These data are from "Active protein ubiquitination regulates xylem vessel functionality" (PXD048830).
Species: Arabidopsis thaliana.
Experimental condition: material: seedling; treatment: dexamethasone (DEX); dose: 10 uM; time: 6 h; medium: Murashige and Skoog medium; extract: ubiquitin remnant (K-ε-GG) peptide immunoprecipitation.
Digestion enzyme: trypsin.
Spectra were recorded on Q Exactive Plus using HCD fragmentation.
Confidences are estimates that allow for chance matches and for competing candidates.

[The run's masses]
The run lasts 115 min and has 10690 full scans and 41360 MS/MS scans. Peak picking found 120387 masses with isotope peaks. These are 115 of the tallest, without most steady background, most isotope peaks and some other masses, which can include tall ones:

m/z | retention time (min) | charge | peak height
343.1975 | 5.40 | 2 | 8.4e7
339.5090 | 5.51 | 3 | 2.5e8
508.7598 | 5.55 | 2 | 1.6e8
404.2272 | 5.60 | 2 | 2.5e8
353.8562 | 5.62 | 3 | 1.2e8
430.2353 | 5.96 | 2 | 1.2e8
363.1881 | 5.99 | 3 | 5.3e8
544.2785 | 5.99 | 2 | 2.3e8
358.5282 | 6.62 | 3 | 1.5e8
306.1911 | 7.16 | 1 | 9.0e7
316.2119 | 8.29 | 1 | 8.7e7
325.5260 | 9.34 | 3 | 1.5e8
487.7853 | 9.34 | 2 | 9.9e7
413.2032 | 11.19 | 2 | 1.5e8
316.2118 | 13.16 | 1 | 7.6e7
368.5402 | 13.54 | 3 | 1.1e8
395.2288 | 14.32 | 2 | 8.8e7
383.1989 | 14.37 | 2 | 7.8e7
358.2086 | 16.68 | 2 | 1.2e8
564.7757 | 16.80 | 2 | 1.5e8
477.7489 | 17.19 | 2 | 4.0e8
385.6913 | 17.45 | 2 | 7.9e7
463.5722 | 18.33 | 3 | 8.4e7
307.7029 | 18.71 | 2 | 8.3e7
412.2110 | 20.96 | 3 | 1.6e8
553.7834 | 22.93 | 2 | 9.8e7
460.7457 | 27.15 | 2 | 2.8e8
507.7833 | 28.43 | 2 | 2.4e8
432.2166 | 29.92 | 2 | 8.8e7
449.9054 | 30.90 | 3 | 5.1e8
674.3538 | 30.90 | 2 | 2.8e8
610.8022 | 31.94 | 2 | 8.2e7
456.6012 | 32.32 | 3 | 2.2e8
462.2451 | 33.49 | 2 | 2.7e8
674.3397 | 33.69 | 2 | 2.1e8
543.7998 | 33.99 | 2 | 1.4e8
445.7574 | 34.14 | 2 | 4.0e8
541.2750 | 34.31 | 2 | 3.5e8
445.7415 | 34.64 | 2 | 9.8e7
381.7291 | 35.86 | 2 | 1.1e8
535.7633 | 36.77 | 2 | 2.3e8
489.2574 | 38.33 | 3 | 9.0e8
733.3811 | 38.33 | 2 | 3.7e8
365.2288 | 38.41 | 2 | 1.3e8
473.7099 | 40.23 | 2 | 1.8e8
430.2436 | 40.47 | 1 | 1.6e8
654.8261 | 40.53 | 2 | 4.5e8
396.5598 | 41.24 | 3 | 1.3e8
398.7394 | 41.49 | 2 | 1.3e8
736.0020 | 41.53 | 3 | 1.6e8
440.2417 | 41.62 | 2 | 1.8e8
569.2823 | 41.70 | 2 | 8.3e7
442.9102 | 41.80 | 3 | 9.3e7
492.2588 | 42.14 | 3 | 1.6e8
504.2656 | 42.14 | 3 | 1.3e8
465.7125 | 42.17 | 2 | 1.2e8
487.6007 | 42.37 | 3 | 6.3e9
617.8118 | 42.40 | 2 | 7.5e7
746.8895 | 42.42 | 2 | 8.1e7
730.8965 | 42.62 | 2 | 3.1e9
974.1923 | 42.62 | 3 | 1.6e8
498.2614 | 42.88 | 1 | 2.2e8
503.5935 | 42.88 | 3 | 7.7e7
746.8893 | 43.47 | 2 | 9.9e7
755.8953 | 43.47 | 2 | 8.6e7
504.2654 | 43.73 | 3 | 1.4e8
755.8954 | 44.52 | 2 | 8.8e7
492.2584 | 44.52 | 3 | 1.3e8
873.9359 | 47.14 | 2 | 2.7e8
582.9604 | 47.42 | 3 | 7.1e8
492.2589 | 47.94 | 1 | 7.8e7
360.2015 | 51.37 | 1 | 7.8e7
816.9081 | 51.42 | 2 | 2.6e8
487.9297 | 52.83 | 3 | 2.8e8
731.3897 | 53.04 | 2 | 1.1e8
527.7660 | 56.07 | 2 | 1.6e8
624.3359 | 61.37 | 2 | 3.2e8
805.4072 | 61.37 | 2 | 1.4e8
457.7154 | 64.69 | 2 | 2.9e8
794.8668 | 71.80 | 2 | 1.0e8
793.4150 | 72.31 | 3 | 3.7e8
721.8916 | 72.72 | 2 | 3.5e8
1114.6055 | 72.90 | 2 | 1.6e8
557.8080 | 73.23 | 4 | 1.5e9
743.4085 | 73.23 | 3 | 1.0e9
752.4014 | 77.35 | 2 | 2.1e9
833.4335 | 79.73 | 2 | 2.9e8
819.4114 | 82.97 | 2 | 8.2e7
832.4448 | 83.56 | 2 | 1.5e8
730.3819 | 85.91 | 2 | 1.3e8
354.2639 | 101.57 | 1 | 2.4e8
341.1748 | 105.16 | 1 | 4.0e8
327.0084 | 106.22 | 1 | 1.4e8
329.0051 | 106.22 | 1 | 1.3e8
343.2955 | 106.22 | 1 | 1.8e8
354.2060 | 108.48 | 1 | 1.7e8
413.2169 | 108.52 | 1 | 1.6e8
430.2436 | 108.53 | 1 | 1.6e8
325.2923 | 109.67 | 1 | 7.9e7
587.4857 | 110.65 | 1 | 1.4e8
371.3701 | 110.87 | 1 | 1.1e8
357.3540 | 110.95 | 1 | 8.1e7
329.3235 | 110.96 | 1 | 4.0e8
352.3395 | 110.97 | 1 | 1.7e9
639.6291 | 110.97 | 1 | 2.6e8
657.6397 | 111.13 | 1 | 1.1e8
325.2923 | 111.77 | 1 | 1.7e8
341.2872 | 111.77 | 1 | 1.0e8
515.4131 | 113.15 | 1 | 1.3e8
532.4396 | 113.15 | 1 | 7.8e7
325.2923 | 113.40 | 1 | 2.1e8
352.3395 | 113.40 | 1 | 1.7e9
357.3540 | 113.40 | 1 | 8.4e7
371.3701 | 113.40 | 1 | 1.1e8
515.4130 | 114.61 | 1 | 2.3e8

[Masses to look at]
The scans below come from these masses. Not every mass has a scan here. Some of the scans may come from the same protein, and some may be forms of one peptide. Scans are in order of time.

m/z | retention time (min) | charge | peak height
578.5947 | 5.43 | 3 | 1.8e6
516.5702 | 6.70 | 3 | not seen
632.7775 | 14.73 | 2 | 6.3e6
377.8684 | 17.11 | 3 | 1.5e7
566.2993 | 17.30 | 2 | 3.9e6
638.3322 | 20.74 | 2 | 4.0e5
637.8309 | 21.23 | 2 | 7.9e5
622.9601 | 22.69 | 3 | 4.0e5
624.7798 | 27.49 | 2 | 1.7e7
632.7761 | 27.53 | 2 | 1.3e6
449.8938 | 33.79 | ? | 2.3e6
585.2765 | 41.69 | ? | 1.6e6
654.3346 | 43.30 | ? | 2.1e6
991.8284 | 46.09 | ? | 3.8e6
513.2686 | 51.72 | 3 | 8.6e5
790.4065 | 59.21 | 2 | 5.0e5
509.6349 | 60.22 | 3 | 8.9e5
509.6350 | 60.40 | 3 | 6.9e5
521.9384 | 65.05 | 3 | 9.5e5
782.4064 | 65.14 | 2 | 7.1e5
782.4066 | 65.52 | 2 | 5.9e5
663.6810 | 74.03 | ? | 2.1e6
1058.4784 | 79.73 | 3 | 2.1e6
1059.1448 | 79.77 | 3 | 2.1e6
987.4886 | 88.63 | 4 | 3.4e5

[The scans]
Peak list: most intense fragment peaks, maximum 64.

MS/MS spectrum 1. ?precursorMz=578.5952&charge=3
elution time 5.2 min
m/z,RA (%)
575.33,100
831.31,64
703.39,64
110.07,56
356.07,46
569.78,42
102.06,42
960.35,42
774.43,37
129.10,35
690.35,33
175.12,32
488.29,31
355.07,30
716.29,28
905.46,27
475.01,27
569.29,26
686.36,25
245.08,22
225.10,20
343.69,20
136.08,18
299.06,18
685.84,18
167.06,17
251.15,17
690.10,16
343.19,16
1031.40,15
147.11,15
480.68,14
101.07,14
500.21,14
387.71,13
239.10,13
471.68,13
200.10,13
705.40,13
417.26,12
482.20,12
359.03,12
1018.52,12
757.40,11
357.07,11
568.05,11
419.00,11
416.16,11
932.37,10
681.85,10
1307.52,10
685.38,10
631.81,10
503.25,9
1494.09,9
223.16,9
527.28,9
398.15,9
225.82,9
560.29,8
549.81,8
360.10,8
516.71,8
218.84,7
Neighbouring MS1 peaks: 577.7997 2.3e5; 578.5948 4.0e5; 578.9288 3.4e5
Annotated peaks:
- 175.12: y1 +R
- 417.26: y2 +K[+114.0429]
- 488.29: y3 +A
- 575.33: y4 +S
- 703.39: y5 +Q
- 774.43: y6 +A
- 387.71: y6^2
- 225.10: b2 +HS
- 500.21: b5 +TSS
- 716.29: b7 +TD
- 831.31: b8 +D
- 416.16: b8^2
- 960.35: b9 +E
- 480.68: b9^2
- 1031.40: b10 +A
- 685.38: y5-18
- 686.36: y5-17
- 343.19: y5-18^2
- 343.69: y5-17^2
- 757.40: y6-17
- 482.20: b5-18
- 471.68: b9-18^2
- 200.10: internal-AQ
- 245.08: internal-DE
- 360.10: internal-DDE
- 101.07: imm Q
- 102.06: imm E
- 110.07: imm H
Suggested sequence: HSTSSTDDEAQSAK[+114.0429]R, probability 0.99
Protein: TSA1-like protein (NAI2, Q9LSB4)

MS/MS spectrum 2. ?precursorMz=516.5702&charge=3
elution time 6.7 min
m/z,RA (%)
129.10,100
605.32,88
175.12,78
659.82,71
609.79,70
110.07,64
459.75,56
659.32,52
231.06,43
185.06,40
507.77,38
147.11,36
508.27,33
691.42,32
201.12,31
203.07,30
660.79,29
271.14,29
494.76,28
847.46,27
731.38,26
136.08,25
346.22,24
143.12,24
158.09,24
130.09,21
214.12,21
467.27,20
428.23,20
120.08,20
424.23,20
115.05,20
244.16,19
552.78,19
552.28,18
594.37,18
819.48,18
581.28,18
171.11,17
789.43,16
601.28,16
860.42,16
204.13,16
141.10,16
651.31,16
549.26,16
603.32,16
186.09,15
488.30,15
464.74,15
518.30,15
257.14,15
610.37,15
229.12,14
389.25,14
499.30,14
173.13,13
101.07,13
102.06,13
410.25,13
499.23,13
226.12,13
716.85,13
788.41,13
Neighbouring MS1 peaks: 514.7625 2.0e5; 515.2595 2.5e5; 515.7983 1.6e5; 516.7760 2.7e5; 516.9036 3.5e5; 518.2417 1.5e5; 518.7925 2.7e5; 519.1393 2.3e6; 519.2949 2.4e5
Annotated peaks:
- 175.12: y1 +R
- 488.30: y3 +AK[+114.0429]
- 603.32: y4 +D
- 731.38: y5 +Q
- 860.42: y6 +E
- 494.76: y7^2 +K
- 552.28: y8^2 +D
- 609.79: y9^2 +D
- 659.32: y10^2 +V
- 231.06: b2 +DD
- 158.09: y1-17
- 601.28: y9-17^2
- 203.07: a2
- 101.07: imm Q
- 102.06: imm E
- 552.78: y8^2 M+1
- 659.82: y10^2 M+1
Suggested sequence: DDVDDKEQDAK[+114.0429]R, probability 0.99
Protein: TSA1-like protein (NAI2, Q9LSB4)

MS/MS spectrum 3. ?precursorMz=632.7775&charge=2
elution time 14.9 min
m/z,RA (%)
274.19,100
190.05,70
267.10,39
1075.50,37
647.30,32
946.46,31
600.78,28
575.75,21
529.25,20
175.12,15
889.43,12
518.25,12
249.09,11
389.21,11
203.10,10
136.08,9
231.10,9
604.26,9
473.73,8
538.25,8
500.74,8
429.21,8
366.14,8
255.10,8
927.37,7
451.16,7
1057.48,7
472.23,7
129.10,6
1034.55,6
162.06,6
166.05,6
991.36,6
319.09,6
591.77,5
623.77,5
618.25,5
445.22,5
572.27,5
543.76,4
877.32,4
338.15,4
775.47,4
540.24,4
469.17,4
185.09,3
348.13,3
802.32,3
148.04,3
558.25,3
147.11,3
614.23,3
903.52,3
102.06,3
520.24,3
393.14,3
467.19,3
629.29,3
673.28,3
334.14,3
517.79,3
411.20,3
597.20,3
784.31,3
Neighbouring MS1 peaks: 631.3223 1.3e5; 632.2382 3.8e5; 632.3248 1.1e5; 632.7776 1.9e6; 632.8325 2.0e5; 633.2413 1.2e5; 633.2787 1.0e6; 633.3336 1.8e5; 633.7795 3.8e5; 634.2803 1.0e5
Annotated peaks:
- 175.12: y1 +R
- 274.19: y2 +V
- 389.21: y3 +D
- 518.25: y4 +E
- 647.30: y5 +E
- 889.43: y6 +K[+114.0429]
- 445.22: y6^2
- 946.46: y7 +G
- 473.73: y7^2
- 1075.50: y8 +E
- 538.25: y8^2
- 190.05: b1 +[+42.0106]-M[+15.9949]
- 319.09: b2 +E
- 618.25: b4 +GK[+114.0429]
- 991.36: b7 +EED
- 629.29: y5-18
- 1057.48: y8-18
- 529.25: y8-18^2
- 255.10: b2-64
- 927.37: b7-64
- 162.06: a1
- 600.78: precursor-64^2
- 623.77: precursor-18^2
- 411.20: internal-EGK[+114.0429]-18
- 429.21: internal-EGK[+114.0429]
- 558.25: internal-EGK[+114.0429]E
- 102.06: imm E
Suggested sequence: [+42.0106]-M[+15.9949]EGK[+114.0429]EEDVR, probability 0.99
Protein: Aquaporin PIP1-2 (PIP1-2, Q06611) (or a close relative)

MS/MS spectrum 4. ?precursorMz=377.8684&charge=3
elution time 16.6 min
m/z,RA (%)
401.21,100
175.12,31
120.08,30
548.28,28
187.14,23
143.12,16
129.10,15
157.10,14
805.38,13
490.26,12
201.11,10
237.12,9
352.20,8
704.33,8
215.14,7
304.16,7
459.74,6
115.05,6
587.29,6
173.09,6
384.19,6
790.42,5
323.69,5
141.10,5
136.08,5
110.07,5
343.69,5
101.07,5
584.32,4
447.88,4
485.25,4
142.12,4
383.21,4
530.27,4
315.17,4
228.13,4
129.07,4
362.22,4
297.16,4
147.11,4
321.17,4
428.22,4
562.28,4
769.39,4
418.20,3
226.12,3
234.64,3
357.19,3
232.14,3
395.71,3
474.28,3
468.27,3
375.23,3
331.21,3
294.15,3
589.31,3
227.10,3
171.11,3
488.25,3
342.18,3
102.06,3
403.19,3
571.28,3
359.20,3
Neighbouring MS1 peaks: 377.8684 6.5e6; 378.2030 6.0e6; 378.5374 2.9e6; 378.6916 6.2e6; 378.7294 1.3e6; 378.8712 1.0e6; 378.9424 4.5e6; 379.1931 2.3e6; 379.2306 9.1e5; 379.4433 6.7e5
Annotated peaks:
- 175.12: y1 +R
- 304.16: y2 +E
- 401.21: y3 +P
- 201.11: y3^2
- 548.28: y4 +F
- 790.42: y5 +K[+114.0429]
- 395.71: y5^2
- 488.25: y7^2 +AN
- 157.10: b2 +VG
- 228.13: b3 +A
- 342.18: b4 +N
- 584.32: b5 +K[+114.0429]
- 383.21: y3-18
- 384.19: y3-17
- 530.27: y4-18
- 357.19: b6-18^2
- 129.10: a2
- 101.07: internal-GA-28
- 129.07: internal-GA
- 227.10: internal-PE
- 428.22: internal-ANK[+114.0429]
- 485.25: internal-GANK[+114.0429]
- 102.06: imm E
- 120.08: imm F
Suggested sequence: VGANK[+114.0429]FPER, probability 0.99
Protein: Aquaporin PIP1-2 (PIP1-2, Q06611) (or a close relative)

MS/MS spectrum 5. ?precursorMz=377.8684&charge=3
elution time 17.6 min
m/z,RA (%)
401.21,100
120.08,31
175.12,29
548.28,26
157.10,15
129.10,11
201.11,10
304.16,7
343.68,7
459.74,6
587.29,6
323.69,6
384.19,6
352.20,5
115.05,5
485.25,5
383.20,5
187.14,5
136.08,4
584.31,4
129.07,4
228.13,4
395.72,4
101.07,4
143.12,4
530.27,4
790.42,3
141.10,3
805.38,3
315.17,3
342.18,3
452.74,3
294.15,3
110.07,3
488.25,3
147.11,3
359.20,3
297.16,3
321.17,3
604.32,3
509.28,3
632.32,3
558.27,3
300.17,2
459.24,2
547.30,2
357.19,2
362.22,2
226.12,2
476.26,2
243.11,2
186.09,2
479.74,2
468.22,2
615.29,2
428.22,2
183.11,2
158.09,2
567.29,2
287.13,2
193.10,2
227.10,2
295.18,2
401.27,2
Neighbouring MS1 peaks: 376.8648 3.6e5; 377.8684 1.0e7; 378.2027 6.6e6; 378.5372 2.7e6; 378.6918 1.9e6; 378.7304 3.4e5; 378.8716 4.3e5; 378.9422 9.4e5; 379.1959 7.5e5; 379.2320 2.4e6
The same precursor as scan 4. Recurring here: scan 4's y1, y2, y3, y3^2, y4, y5, y5^2 and y7^2.
Annotated peaks:
- 175.12: y1 +R
- 304.16: y2 +E
- 401.21: y3 +P
- 201.11: y3^2
- 548.28: y4 +F
- 790.42: y5 +K[+114.0429]
- 395.72: y5^2
- 452.74: y6^2 +N
- 488.25: y7^2 +A
- 157.10: b2 +VG
- 228.13: b3 +A
- 342.18: b4 +N
- 584.31: b5 +K[+114.0429]
- 158.09: y1-17
- 287.13: y2-17
- 383.20: y3-18
- 384.19: y3-17
- 530.27: y4-18
- 479.74: y7-17^2
- 567.29: b5-17
- 357.19: b6-18^2
- 129.10: a2
- 101.07: internal-GA-28
- 129.07: internal-GA
- 186.09: internal-AN
- 227.10: internal-PE
- 243.11: internal-GAN
- 428.22: internal-ANK[+114.0429]
- 485.25: internal-GANK[+114.0429]
- 120.08: imm F
Suggested sequence: VGANK[+114.0429]FPER, probability 0.99
Protein: Aquaporin PIP1-2 (PIP1-2, Q06611) (or a close relative)

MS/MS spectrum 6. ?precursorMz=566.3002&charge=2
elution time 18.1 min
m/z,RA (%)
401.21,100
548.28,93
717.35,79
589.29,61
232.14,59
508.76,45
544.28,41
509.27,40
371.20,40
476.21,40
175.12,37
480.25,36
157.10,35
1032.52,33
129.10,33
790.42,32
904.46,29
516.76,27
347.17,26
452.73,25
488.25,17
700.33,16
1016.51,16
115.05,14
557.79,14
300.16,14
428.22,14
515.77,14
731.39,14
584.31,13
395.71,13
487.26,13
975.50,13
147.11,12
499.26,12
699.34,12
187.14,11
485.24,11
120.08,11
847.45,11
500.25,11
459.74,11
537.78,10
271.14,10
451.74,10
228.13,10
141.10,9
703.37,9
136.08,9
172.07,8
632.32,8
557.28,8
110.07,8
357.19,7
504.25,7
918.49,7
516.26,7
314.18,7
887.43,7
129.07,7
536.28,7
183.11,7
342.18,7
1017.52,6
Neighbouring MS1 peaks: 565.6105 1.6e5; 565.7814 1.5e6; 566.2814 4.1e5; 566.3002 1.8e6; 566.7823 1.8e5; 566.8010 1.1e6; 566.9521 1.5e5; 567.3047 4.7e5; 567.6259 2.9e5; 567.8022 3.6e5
The same neutral mass as scan 4, in a different charge state, but 2 min later. The peaks in common include scan 4's b4, b5, y1, y3, y4, y5, y5^2 and y7^2.
Annotated peaks:
- 175.12: y1 +R
- 401.21: y3 +PE
- 548.28: y4 +F
- 790.42: y5 +K[+114.0429]
- 395.71: y5^2
- 904.46: y6 +N
- 452.73: y6^2
- 975.50: y7 +A
- 488.25: y7^2
- 1032.52: y8 +G
- 516.76: y8^2
- 157.10: b2 +VG
- 228.13: b3 +A
- 342.18: b4 +N
- 584.31: b5 +K[+114.0429]
- 731.39: b6 +F
- 357.19: b6-18^2
- 129.10: a2
- 314.18: a4
- 557.79: precursor-17^2
- 129.07: internal-GA
- 428.22: internal-ANK[+114.0429]
- 485.24: internal-GANK[+114.0429]
- 504.25: internal-NK[+114.0429]F
- 120.08: imm F
Suggested sequence: VGANK[+114.0429]FPER, probability 0.99
Protein: Aquaporin PIP1-2 (PIP1-2, Q06611) (or a close relative)

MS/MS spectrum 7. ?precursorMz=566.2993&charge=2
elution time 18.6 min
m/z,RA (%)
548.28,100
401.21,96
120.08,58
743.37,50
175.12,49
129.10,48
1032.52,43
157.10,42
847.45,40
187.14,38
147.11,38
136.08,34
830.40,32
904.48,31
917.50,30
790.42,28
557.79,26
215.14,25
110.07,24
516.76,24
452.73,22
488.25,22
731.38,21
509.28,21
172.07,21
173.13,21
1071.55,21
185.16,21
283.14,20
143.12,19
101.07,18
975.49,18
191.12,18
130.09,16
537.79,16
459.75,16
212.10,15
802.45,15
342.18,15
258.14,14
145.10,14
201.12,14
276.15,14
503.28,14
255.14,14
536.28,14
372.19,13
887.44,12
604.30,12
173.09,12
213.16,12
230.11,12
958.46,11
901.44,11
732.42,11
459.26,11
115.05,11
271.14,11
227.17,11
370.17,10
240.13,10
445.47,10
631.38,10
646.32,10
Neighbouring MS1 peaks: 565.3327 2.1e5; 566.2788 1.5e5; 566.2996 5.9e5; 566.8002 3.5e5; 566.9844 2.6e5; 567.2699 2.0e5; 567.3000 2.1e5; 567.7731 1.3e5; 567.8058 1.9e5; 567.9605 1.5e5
Same neutral mass as scan 4, at another charge, but 2 min later. Shared peaks include that scan's b2, b4, y1, y3, y4, y5 and y7^2.
Annotated peaks:
- 175.12: y1 +R
- 401.21: y3 +PE
- 548.28: y4 +F
- 790.42: y5 +K[+114.0429]
- 452.73: y6^2 +N
- 975.49: y7 +A
- 488.25: y7^2
- 1032.52: y8 +G
- 516.76: y8^2
- 157.10: b2 +VG
- 342.18: b4 +AN
- 731.38: b6 +K[+114.0429]F
- 887.44: y6-17
- 129.10: a2
- 557.79: precursor-17^2
- 120.08: imm F
Suggested sequence: VGANK[+114.0429]FPER, probability 0.99
Protein: Aquaporin PIP1-2 (PIP1-2, Q06611) (or a close relative)

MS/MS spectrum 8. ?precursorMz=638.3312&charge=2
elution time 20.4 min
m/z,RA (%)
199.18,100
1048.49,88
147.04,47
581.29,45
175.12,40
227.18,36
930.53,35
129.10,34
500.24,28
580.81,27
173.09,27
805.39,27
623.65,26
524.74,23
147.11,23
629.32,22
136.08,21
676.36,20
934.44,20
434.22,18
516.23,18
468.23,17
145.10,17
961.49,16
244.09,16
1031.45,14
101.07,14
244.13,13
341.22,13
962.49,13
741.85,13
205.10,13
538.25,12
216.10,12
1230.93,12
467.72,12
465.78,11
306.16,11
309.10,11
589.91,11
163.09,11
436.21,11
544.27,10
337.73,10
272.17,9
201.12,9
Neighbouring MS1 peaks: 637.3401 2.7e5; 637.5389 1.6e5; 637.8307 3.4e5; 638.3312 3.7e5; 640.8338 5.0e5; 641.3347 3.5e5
Annotated peaks:
- 175.12: y1 +R
- 306.16: y2 +M
- 434.22: y3 +Q
- 676.36: y4 +K[+114.0429]
- 805.39: y5 +E
- 934.44: y6 +E
- 467.72: y6^2
- 1048.49: y7 +N
- 524.74: y7^2
- 581.29: y8^2 +L
- 227.18: b2 +LL
- 341.22: b3 +N
- 1031.45: y7-17
- 516.23: y7-17^2
- 199.18: a2
- 629.32: precursor-17^2
- 216.10: internal-NE-28
- 244.09: internal-NE
- 500.24: internal-EK[+114.0429]Q
- 101.07: imm Q
Suggested sequence: LLNEEK[+114.0429]QMR isolated at M+1, probability 0.99
Protein: 26S proteasome non-ATPase regulatory subunit 12 homolog A (RPN5A, Q9FIB6) (or a close relative)

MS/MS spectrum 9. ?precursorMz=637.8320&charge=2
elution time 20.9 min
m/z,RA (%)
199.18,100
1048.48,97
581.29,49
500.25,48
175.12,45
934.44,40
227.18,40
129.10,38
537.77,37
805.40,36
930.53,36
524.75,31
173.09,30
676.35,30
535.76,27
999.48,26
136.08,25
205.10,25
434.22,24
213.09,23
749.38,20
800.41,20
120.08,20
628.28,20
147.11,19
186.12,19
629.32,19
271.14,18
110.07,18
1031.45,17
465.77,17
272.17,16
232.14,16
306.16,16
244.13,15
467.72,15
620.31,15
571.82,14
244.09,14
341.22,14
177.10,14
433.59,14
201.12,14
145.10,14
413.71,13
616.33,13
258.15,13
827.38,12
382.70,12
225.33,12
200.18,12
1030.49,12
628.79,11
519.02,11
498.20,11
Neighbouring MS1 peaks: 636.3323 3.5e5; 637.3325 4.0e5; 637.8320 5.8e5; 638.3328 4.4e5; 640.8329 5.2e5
Annotated peaks:
- 175.12: y1 +R
- 306.16: y2 +M
- 434.22: y3 +Q
- 676.35: y4 +K[+114.0429]
- 805.40: y5 +E
- 934.44: y6 +E
- 467.72: y6^2
- 1048.48: y7 +N
- 524.75: y7^2
- 227.18: b2 +LL
- 341.22: b3 +N
- 1031.45: y7-17
- 199.18: a2
- 629.32: precursor-17^2
- 244.09: internal-NE
- 500.25: internal-EK[+114.0429]Q
Suggested sequence: LLNEEK[+114.0429]QMR, probability 0.99
Protein: 26S proteasome non-ATPase regulatory subunit 12 homolog A (RPN5A, Q9FIB6) (or a close relative)

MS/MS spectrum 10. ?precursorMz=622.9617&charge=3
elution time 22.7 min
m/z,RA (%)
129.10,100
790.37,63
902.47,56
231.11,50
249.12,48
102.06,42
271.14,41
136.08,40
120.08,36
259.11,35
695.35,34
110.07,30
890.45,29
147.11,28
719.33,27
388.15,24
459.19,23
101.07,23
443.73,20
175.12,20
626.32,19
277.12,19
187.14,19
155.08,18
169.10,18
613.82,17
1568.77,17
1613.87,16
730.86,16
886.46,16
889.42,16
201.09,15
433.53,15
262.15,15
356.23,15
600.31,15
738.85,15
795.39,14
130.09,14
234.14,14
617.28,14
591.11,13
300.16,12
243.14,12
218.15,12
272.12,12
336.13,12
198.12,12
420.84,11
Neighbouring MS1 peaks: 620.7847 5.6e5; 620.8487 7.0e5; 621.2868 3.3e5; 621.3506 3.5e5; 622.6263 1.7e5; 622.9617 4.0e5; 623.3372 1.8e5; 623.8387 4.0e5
Annotated peaks:
- 147.11: y1 +K
- 218.15: y2 +A
- 719.33: y7
- 790.37: y8 +A
- 695.35: y13^2
- 730.86: y14^2 +A
- 795.39: y15^2 +E
- 277.12: b2 +EF
- 129.10: y1-18
- 130.09: y1-17
- 259.11: b2-18
- 388.15: b3-18
- 459.19: b4-18
- 102.06: a1
- 249.12: a2
- 272.12: internal-EAA
- 120.08: imm F
Suggested sequence: EFEAATNAK[+114.0429]ANGENSAK isolated at M+1, probability 0.90
Protein: TSA1-like protein (NAI2, Q9LSB4)

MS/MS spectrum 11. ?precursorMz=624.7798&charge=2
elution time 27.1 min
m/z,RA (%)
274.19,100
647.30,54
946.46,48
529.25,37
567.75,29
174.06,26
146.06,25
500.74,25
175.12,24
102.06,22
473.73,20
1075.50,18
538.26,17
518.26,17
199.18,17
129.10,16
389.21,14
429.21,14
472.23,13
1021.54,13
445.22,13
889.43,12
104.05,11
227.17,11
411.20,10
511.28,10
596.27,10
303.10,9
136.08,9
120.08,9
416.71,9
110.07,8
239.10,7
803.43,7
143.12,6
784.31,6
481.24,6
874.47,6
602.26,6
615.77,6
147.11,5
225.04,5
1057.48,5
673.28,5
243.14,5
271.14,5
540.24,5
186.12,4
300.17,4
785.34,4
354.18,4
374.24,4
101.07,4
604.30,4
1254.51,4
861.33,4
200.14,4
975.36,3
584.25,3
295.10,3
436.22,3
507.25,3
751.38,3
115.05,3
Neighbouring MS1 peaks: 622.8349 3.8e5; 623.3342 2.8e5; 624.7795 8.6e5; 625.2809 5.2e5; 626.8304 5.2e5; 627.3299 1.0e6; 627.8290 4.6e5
Compared with scan 3, the neutral mass is about 16.00 Da lighter. Recurring here: scan 3's y4, y5, y6, y6^2, y7, y7^2, y8 and y8^2. Moved by the same mass: scan 3's b1 to 174.06, b2 to 303.10, b4 to 602.26.
Annotated peaks:
- 175.12: y1 +R
- 274.19: y2 +V
- 389.21: y3 +D
- 518.26: y4 +E
- 647.30: y5 +E
- 889.43: y6 +K[+114.0429]
- 445.22: y6^2
- 946.46: y7 +G
- 473.73: y7^2
- 1075.50: y8 +E
- 538.26: y8^2
- 174.06: b1 +[+42.0106]-M
- 303.10: b2 +E
- 602.26: b4 +GK[+114.0429]
- 436.22: y6-18^2
- 1057.48: y8-18
- 529.25: y8-18^2
- 584.25: b4-18
- 146.06: a1
- 615.77: precursor-18^2
- 300.17: internal-GK[+114.0429]
- 411.20: internal-EGK[+114.0429]-18
- 429.21: internal-EGK[+114.0429]
- 102.06: imm E
- 104.05: imm M
Suggested sequence: [+42.0106]-MEGK[+114.0429]EEDVR, probability 0.99
Protein: Aquaporin PIP1-2 (PIP1-2, Q06611) (or a close relative)

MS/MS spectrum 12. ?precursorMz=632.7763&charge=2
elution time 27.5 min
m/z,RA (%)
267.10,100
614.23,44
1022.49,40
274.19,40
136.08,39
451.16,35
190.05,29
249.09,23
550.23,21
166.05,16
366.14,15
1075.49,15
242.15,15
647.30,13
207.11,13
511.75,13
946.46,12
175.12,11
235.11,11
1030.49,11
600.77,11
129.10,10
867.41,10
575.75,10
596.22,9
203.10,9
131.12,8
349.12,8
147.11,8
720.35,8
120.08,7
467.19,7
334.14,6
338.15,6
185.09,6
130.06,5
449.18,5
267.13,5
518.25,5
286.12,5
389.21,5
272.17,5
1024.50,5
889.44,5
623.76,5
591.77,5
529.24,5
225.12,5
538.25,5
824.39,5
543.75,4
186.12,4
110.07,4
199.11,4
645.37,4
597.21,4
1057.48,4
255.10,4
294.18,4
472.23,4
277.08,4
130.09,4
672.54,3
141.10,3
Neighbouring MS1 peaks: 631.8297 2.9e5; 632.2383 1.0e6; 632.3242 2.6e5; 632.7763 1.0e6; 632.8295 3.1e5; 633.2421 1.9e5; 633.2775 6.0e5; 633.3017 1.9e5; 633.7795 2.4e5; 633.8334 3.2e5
The same precursor as scan 3, but 13 min later. Shared peaks include scan 3's y2, y3, y4, y5, y6, y7, y8 and y8^2.
Annotated peaks:
- 175.12: y1 +R
- 274.19: y2 +V
- 389.21: y3 +D
- 518.25: y4 +E
- 647.30: y5 +E
- 889.44: y6 +K[+114.0429]
- 946.46: y7 +G
- 1075.49: y8 +E
- 538.25: y8^2
- 190.05: b1 +[+42.0106]-M[+15.9949]
- 1057.48: y8-18
- 529.24: y8-18^2
- 255.10: b2-64
- 600.77: precursor-64^2
- 623.76: precursor-18^2
Suggested sequence: [+42.0106]-M[+15.9949]EGK[+114.0429]EEDVR, probability 0.99
Protein: Aquaporin PIP1-2 (PIP1-2, Q06611) (or a close relative)

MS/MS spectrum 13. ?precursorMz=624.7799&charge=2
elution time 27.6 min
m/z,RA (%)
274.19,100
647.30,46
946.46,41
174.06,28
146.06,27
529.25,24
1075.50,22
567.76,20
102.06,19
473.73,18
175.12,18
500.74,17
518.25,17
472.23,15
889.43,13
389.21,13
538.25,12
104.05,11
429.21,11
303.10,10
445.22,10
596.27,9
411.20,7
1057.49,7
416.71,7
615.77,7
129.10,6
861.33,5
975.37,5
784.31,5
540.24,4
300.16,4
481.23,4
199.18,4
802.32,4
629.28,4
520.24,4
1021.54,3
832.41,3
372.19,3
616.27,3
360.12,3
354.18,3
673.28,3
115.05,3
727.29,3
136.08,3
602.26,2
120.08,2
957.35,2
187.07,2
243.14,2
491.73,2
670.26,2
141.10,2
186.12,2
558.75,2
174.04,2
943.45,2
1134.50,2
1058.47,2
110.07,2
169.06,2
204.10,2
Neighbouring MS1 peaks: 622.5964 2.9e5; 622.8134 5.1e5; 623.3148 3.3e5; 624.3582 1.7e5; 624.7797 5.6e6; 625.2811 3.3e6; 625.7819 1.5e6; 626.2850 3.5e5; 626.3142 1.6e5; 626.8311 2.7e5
Same precursor as scan 11. Recurring here: that scan's y4, y5, y6, y6^2, y7, y7^2, y8 and y8^2.
Annotated peaks:
- 175.12: y1 +R
- 274.19: y2 +V
- 389.21: y3 +D
- 518.25: y4 +E
- 647.30: y5 +E
- 889.43: y6 +K[+114.0429]
- 445.22: y6^2
- 946.46: y7 +G
- 473.73: y7^2
- 1075.50: y8 +E
- 538.25: y8^2
- 174.06: b1 +[+42.0106]-M
- 303.10: b2 +E
- 360.12: b3 +G
- 602.26: b4 +K[+114.0429]
- 975.37: b7 +EED
- 372.19: y3-17
- 629.28: y5-18
- 1057.49: y8-18
- 1058.47: y8-17
- 529.25: y8-18^2
- 957.35: b7-18
- 146.06: a1
- 615.77: precursor-18^2
- 616.27: precursor-17^2
- 169.06: internal-EG-18
- 187.07: internal-EG
- 300.16: internal-GK[+114.0429]
- 411.20: internal-EGK[+114.0429]-18
- 429.21: internal-EGK[+114.0429]
- 102.06: imm E
- 104.05: imm M
Suggested sequence: [+42.0106]-MEGK[+114.0429]EEDVR, probability 0.99
Protein: Aquaporin PIP1-2 (PIP1-2, Q06611) (or a close relative)

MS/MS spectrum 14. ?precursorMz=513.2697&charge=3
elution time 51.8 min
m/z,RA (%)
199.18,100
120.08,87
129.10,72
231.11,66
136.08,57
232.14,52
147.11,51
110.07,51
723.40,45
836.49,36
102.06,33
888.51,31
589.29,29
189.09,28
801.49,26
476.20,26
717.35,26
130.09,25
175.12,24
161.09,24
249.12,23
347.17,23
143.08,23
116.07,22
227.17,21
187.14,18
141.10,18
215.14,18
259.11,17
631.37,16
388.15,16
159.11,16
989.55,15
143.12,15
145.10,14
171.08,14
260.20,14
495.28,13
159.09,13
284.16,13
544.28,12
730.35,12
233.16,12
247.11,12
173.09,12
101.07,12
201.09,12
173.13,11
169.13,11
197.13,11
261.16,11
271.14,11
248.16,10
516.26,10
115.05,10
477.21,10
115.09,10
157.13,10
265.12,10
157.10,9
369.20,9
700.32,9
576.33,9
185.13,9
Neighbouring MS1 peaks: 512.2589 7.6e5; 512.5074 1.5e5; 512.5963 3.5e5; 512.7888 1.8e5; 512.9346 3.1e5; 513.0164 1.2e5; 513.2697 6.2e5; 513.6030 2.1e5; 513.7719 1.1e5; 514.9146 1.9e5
Annotated peaks:
- 147.11: y1 +K
- 260.20: y2 +L
- 631.37: y4 +K[+114.0429]E
- 801.49: y6 +GL
- 888.51: y7 +S
- 989.55: y8 +T
- 495.28: y8^2
- 129.10: y1-18
- 130.09: y1-17
- 259.11: b2-18
- 388.15: b3-18
- 102.06: a1
- 249.12: a2
- 120.08: imm F
Suggested sequence: EFEAATSGLK[+114.0429]ELK isolated at M+1, probability 0.99
Protein: TSA1-like protein (NAI2, Q9LSB4)

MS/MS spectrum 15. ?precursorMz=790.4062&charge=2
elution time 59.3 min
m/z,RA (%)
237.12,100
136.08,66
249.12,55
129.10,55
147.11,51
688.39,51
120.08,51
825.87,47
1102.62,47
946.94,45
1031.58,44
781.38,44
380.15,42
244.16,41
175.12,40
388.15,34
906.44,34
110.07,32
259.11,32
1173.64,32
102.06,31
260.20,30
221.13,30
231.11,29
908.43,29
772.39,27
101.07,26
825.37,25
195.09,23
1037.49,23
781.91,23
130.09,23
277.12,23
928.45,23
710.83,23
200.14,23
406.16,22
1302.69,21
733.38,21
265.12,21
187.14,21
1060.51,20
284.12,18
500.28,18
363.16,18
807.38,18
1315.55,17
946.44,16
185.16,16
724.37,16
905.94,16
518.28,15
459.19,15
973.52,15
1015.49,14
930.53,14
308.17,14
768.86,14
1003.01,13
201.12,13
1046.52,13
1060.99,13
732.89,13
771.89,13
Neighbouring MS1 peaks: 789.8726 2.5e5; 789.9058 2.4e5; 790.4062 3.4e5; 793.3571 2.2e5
Annotated peaks:
- 147.11: y1 +K
- 260.20: y2 +L
- 518.28: y4 +EE
- 688.39: y6 +GL
- 930.53: y7 +K[+114.0429]
- 1031.58: y8 +T
- 1102.62: y9 +A
- 1173.64: y10 +A
- 1302.69: y11 +E
- 277.12: b2 +EF
- 406.16: b3 +E
- 129.10: y1-18
- 130.09: y1-17
- 259.11: b2-18
- 388.15: b3-18
- 459.19: b4-18
- 102.06: a1
- 249.12: a2
- 781.38: precursor-17^2
- 120.08: imm F
Suggested sequence: EFEAATK[+114.0429]GLEELK isolated at M+1, probability 0.99
Protein: TSA1-like protein (NAI2, Q9LSB4)

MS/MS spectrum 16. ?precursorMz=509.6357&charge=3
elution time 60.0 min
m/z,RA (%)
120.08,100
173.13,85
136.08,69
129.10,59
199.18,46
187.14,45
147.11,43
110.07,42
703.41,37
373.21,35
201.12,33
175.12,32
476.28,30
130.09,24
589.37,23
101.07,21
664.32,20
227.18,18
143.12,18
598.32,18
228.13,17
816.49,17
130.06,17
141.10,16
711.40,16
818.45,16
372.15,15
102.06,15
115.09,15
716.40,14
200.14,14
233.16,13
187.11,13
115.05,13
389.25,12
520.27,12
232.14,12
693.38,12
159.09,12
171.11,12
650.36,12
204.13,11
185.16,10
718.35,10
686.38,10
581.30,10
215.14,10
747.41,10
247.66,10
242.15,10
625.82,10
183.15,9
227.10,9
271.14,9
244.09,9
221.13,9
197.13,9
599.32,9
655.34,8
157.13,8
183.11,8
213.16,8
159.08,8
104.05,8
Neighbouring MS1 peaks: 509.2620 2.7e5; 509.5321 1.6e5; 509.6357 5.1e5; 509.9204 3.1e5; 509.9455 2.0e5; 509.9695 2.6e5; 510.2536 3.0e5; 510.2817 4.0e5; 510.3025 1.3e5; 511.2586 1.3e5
Annotated peaks:
- 147.11: y1 +K
- 389.25: y2 +K[+114.0429]
- 476.28: y3 +S
- 589.37: y4 +L
- 703.41: y5 +N
- 816.49: y6 +L
- 227.18: b2 +LL
- 598.32: b5 +NEQ
- 711.40: b6 +I
- 129.10: y1-18
- 130.09: y1-17
- 686.38: y5-17
- 581.30: b5-17
- 199.18: a2
- 372.15: internal-NEQ
- 101.07: imm Q
- 102.06: imm E
Suggested sequence: LLNEQILNLSK[+114.0429]K, probability 0.99
Protein: 26S proteasome non-ATPase regulatory subunit 12 homolog A (RPN5A, Q9FIB6) (or a close relative)

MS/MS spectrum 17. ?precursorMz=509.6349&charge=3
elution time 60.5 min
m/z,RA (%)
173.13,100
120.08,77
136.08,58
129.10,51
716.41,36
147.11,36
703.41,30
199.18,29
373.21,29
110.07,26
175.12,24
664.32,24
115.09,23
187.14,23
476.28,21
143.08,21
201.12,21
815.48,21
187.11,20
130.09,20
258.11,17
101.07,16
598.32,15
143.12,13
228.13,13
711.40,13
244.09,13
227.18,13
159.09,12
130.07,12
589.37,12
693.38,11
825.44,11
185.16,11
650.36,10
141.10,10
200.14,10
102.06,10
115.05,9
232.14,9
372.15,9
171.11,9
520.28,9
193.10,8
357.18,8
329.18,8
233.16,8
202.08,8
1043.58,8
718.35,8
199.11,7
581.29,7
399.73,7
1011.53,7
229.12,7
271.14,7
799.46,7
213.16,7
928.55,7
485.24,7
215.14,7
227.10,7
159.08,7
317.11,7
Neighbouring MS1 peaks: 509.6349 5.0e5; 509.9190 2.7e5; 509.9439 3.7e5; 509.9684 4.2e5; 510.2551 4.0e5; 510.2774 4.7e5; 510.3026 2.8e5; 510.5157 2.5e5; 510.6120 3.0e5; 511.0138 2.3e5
The same precursor as scan 16. The peaks in common include that scan's b2, b5, b6, y1, y3 and y5.
Annotated peaks:
- 147.11: y1 +K
- 476.28: y3 +SK[+114.0429]
- 703.41: y5 +NL
- 227.18: b2 +LL
- 598.32: b5 +NEQ
- 711.40: b6 +I
- 129.10: y1-18
- 130.09: y1-17
- 799.46: y6-17
- 581.29: b5-17
- 199.18: a2
- 101.07: imm Q
- 102.06: imm E
Suggested sequence: LLNEQILNLSK[+114.0429]K, probability 0.99
Protein: 26S proteasome non-ATPase regulatory subunit 12 homolog A (RPN5A, Q9FIB6) (or a close relative)

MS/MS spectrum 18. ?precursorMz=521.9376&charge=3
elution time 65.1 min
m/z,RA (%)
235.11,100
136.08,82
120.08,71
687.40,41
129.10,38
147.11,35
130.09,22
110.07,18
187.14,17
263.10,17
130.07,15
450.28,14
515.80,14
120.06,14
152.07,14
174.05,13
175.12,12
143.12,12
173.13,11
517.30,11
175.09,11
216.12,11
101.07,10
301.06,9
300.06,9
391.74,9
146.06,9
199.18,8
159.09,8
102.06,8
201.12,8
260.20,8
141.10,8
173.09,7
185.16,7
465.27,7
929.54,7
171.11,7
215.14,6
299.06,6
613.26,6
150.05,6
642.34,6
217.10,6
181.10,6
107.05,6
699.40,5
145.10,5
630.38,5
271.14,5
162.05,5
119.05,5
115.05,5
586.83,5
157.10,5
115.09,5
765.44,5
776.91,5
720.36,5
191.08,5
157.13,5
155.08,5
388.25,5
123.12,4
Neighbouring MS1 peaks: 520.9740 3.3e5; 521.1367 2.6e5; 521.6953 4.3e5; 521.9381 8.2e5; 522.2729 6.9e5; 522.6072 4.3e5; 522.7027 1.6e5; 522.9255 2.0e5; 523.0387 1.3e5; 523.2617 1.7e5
Annotated peaks:
- 147.11: y1 +K
- 260.20: y2 +L
- 388.25: y3 +Q
- 517.30: y4 +E
- 630.38: y5 +L
- 687.40: y6 +G
- 929.54: y7 +K[+114.0429]
- 465.27: y7^2
- 515.80: y8^2 +T
- 586.83: y10^2 +AA
- 263.10: b2 +DF
- 129.10: y1-18
- 130.09: y1-17
- 235.11: a2
- 143.12: internal-GL-28
- 145.10: internal-AT-28
- 155.08: internal-AT-18
- 171.11: internal-GL
- 173.09: internal-AT
- 101.07: imm Q
- 102.06: imm E
- 120.08: imm F
Suggested sequence: DFEAATK[+114.0429]GLEQLK, probability 0.99
Protein: TSA1-like protein (NAI2, Q9LSB4)

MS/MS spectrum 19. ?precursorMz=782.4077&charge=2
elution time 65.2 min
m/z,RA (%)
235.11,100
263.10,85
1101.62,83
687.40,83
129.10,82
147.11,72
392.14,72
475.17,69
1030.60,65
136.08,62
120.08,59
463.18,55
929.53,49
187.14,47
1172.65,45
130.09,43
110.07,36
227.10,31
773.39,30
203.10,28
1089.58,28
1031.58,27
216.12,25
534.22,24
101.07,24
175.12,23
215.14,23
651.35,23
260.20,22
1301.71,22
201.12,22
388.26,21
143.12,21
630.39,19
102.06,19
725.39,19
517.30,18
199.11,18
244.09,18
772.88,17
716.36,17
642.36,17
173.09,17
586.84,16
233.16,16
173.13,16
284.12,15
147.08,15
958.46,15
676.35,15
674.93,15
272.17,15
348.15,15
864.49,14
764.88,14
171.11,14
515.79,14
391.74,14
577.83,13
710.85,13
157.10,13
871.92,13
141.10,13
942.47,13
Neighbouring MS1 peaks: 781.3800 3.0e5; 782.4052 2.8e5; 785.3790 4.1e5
The same neutral mass as scan 18, in a different charge state and at about the same time. The peaks in common include scan 18's y2, y3, y4, y5, y6, y7, y8^2 and y10^2.
Annotated peaks:
- 147.11: y1 +K
- 260.20: y2 +L
- 388.26: y3 +Q
- 517.30: y4 +E
- 630.39: y5 +L
- 687.40: y6 +G
- 929.53: y7 +K[+114.0429]
- 1030.60: y8 +T
- 515.79: y8^2
- 1101.62: y9 +A
- 1172.65: y10 +A
- 586.84: y10^2
- 1301.71: y11 +E
- 651.35: y11^2
- 263.10: b2 +DF
- 392.14: b3 +E
- 463.18: b4 +A
- 534.22: b5 +A
- 129.10: y1-18
- 130.09: y1-17
- 577.83: y10-18^2
- 642.36: y11-18^2
- 235.11: a2
- 773.39: precursor-18^2
- 143.12: internal-GL-28
- 171.11: internal-GL
- 173.09: internal-AT
- 348.15: internal-FEA
- 101.07: imm Q
- 102.06: imm E
- 120.08: imm F
Suggested sequence: DFEAATK[+114.0429]GLEQLK, probability 0.99
Protein: TSA1-like protein (NAI2, Q9LSB4)

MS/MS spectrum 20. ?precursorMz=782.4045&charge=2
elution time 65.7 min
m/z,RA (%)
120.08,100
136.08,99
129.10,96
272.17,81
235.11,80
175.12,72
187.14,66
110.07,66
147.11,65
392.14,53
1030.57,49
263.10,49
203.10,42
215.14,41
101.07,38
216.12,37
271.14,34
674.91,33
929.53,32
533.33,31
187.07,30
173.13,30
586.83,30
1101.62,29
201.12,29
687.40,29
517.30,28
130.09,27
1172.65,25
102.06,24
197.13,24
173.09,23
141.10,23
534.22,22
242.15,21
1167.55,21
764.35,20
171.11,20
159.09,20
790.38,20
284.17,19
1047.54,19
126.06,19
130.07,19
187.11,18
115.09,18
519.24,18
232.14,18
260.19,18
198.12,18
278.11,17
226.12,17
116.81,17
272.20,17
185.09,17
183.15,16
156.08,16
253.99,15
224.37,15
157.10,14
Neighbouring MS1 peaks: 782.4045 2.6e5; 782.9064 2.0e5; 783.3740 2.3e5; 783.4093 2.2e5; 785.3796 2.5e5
The same neutral mass as scan 18, at another charge. Shared peaks include that scan's b2, y1, y2, y4, y6, y7 and y10^2.
Annotated peaks:
- 147.11: y1 +K
- 260.19: y2 +L
- 517.30: y4 +EQ
- 687.40: y6 +GL
- 929.53: y7 +K[+114.0429]
- 1030.57: y8 +T
- 1101.62: y9 +A
- 1172.65: y10 +A
- 586.83: y10^2
- 263.10: b2 +DF
- 392.14: b3 +E
- 534.22: b5 +AA
- 129.10: y1-18
- 130.09: y1-17
- 235.11: a2
- 101.07: imm Q
- 102.06: imm E
- 120.08: imm F
Suggested sequence: DFEAATK[+114.0429]GLEQLK, probability 0.99
Protein: TSA1-like protein (NAI2, Q9LSB4)

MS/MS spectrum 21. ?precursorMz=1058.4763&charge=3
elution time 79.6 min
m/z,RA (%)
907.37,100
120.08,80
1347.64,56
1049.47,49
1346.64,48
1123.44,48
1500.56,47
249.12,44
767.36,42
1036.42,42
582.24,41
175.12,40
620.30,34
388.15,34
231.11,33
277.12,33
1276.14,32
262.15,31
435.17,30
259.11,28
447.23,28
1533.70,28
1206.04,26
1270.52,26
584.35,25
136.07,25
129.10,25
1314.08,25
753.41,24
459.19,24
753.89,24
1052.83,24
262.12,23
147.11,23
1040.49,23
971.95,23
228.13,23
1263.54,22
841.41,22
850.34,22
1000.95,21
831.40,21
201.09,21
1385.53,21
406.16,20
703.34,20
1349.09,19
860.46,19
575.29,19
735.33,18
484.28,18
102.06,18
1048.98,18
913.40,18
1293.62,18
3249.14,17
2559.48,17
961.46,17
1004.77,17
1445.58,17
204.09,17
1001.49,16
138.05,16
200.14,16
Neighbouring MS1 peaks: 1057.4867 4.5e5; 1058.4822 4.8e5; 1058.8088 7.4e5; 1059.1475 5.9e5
Annotated peaks:
- 175.12: y1 +R
- 620.30: y6
- 735.33: y7 +D
- 907.37: y9 +GD
- 1036.42: y10 +E
- 1123.44: y11 +S
- 1270.52: y12 +F
- 1385.53: y13 +D
- 1500.56: y14 +D
- 1206.04: y21^2
- 1349.09: y24^2 +ATN
- 277.12: b2 +EF
- 406.16: b3 +E
- 850.34: b8
- 259.11: b2-18
- 388.15: b3-18
- 459.19: b4-18
- 102.06: a1
- 249.12: a2
- 484.28: internal-LK[+114.0429]Q
- 120.08: imm F
Suggested sequence: EFEAATNSLK[+114.0429]QLNLDDFSEGDDSAESAR, probability 0.99
Protein: TSA1-like protein (NAI2, Q9LSB4)

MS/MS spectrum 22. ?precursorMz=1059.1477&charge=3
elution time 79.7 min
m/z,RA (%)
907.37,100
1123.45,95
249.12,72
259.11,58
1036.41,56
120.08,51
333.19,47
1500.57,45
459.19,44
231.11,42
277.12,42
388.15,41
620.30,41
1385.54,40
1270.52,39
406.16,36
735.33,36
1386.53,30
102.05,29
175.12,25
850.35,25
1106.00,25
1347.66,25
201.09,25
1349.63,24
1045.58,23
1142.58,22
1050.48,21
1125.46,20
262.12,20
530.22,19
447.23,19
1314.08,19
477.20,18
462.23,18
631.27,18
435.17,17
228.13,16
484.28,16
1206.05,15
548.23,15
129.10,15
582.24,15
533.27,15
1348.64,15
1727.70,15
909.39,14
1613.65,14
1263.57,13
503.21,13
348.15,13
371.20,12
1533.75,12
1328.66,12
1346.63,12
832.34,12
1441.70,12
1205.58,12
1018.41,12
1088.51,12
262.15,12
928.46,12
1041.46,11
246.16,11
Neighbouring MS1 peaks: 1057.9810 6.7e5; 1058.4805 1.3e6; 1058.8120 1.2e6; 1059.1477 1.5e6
Annotated peaks:
- 175.12: y1 +R
- 246.16: y2 +A
- 333.19: y3 +S
- 462.23: y4 +E
- 533.27: y5 +A
- 620.30: y6 +S
- 735.33: y7 +D
- 907.37: y9 +GD
- 1036.41: y10 +E
- 1123.45: y11 +S
- 1270.52: y12 +F
- 1385.54: y13 +D
- 1500.57: y14 +D
- 1613.65: y15 +L
- 1727.70: y16 +N
- 1106.00: y19^2 +K[+114.0429]QL
- 1206.05: y21^2 +SL
- 277.12: b2 +EF
- 406.16: b3 +E
- 477.20: b4 +A
- 548.23: b5 +A
- 850.35: b8 +TNS
- 1205.58: b10 +LK[+114.0429]
- 1018.41: y10-18
- 259.11: b2-18
- 388.15: b3-18
- 459.19: b4-18
- 530.22: b5-18
- 631.27: b6-18
- 832.34: b8-18
- 102.05: a1
- 249.12: a2
- 201.09: internal-EA
- 228.13: internal-LN
- 348.15: internal-FEA
- 371.20: internal-K[+114.0429]Q
- 484.28: internal-LK[+114.0429]Q
- 120.08: imm F
Suggested sequence: EFEAATNSLK[+114.0429]QLNLDDFSEGDDSAESAR isolated at M+2, probability 0.98
Protein: TSA1-like protein (NAI2, Q9LSB4)

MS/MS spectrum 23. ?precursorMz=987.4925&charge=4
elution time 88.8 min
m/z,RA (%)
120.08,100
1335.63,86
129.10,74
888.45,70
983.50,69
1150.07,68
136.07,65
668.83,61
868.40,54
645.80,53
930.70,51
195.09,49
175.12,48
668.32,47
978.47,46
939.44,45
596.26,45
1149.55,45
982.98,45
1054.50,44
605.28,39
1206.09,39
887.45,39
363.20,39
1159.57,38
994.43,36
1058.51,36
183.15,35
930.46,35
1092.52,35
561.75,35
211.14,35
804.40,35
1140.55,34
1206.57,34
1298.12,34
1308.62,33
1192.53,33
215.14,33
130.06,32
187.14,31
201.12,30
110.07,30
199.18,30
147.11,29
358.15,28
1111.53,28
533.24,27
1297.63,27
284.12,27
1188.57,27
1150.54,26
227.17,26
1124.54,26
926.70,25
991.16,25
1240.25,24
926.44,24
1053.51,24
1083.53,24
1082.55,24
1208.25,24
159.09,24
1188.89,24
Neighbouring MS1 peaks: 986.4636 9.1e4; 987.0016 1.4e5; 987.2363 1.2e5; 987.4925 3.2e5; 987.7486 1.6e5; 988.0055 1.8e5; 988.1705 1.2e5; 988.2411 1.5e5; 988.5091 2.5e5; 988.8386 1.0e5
Annotated peaks:
- 175.12: y1 +R
- 868.40: y6
- 939.44: y7 +A
- 1335.63: y11
- 668.32: y11^2
- 1150.54: y29^3
- 1111.53: b20^2
- 1083.53: y19-18^2
- 605.28: b11-18^2
- 1054.50: b19-17^2
- 1159.57: b21-17^2
- 1297.63: b23-17^2
- 982.98: precursor-17^4
- 284.12: internal-EPG
- 363.20: internal-PPPA
- 120.08: imm F
- 136.07: imm Y
- 159.09: imm W
- 668.83: y11^2 M+1
Suggested sequence: QPIGTSAQSDK[+114.0429]DYKEPPPAPLFEPGELASWSFWR isolated at M+1, probability 0.30; else QPIGTSAQSDKDYK[+114.0429]EPPPAPLFEPGELASWSFWR isolated at M+1, probability 0.25; else anything else, probability 0.45
The fragments leave the site open.
Protein: Aquaporin PIP1-2 (PIP1-2, Q06611), if the peptide is right

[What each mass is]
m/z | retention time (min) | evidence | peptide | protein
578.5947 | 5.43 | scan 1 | HSTSSTDDEAQSAK[+114.0429]R | NAI2
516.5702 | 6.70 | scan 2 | DDVDDKEQDAK[+114.0429]R | NAI2
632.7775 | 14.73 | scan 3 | [+42.0106]-M[+15.9949]EGK[+114.0429]EEDVR | PIP1-2 (or a close relative)
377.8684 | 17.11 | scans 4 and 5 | VGANK[+114.0429]FPER | PIP1-2 (or a close relative)
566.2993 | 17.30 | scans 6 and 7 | VGANK[+114.0429]FPER | PIP1-2 (or a close relative)
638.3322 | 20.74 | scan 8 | LLNEEK[+114.0429]QMR isolated at M+1 | RPN5A (or a close relative)
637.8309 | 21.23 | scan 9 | LLNEEK[+114.0429]QMR | RPN5A (or a close relative)
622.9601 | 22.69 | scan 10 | EFEAATNAK[+114.0429]ANGENSAK isolated at M+1 | NAI2
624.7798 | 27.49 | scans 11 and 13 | [+42.0106]-MEGK[+114.0429]EEDVR | PIP1-2 (or a close relative)
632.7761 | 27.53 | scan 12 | [+42.0106]-M[+15.9949]EGK[+114.0429]EEDVR | PIP1-2 (or a close relative)
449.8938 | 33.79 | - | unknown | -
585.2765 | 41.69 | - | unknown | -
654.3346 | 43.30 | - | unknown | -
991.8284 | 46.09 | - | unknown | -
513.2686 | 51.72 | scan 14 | EFEAATSGLK[+114.0429]ELK isolated at M+1 | NAI2
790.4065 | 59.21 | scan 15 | EFEAATK[+114.0429]GLEELK isolated at M+1 | NAI2
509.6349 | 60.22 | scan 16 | LLNEQILNLSK[+114.0429]K | RPN5A (or a close relative)
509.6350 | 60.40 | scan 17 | LLNEQILNLSK[+114.0429]K | RPN5A (or a close relative)
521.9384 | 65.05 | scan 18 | DFEAATK[+114.0429]GLEQLK | NAI2
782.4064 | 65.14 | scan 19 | DFEAATK[+114.0429]GLEQLK | NAI2
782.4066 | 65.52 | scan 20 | DFEAATK[+114.0429]GLEQLK | NAI2
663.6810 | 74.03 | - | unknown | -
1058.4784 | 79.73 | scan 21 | EFEAATNSLK[+114.0429]QLNLDDFSEGDDSAESAR | NAI2
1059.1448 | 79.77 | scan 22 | EFEAATNSLK[+114.0429]QLNLDDFSEGDDSAESAR isolated at M+2 | NAI2
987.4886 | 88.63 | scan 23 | QPIGTSAQSDK[+114.0429]DYKEPPPAPLFEPGELASWSFWR isolated at M+1 (only a guess) | PIP1-2, if the peptide is right

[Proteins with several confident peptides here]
- Scans 1, 2, 10, 14, 15, 18, 19, 20, 21 and 22: 7 peptides of TSA1-like protein (NAI2, Q9LSB4). These scans cover residues 196-208, 247-261, 271-283, 291-302, 350-377, 388-400 and 459-475 of its 772 residues.
- Scans 3, 4, 5, 6, 7, 11, 12 and 13: 2 peptides of Aquaporin PIP1-2 (PIP1-2, Q06611). These scans cover residues 1-18 of its 286 residues. Each could also come from a close relative. Scan 23 may belong here too.
- Scans 8, 9, 16 and 17: 2 peptides of 26S proteasome non-ATPase regulatory subunit 12 homolog A (RPN5A, Q9FIB6). These scans cover residues 14-22 and 49-60 of its 442 residues. Each could also come from a close relative.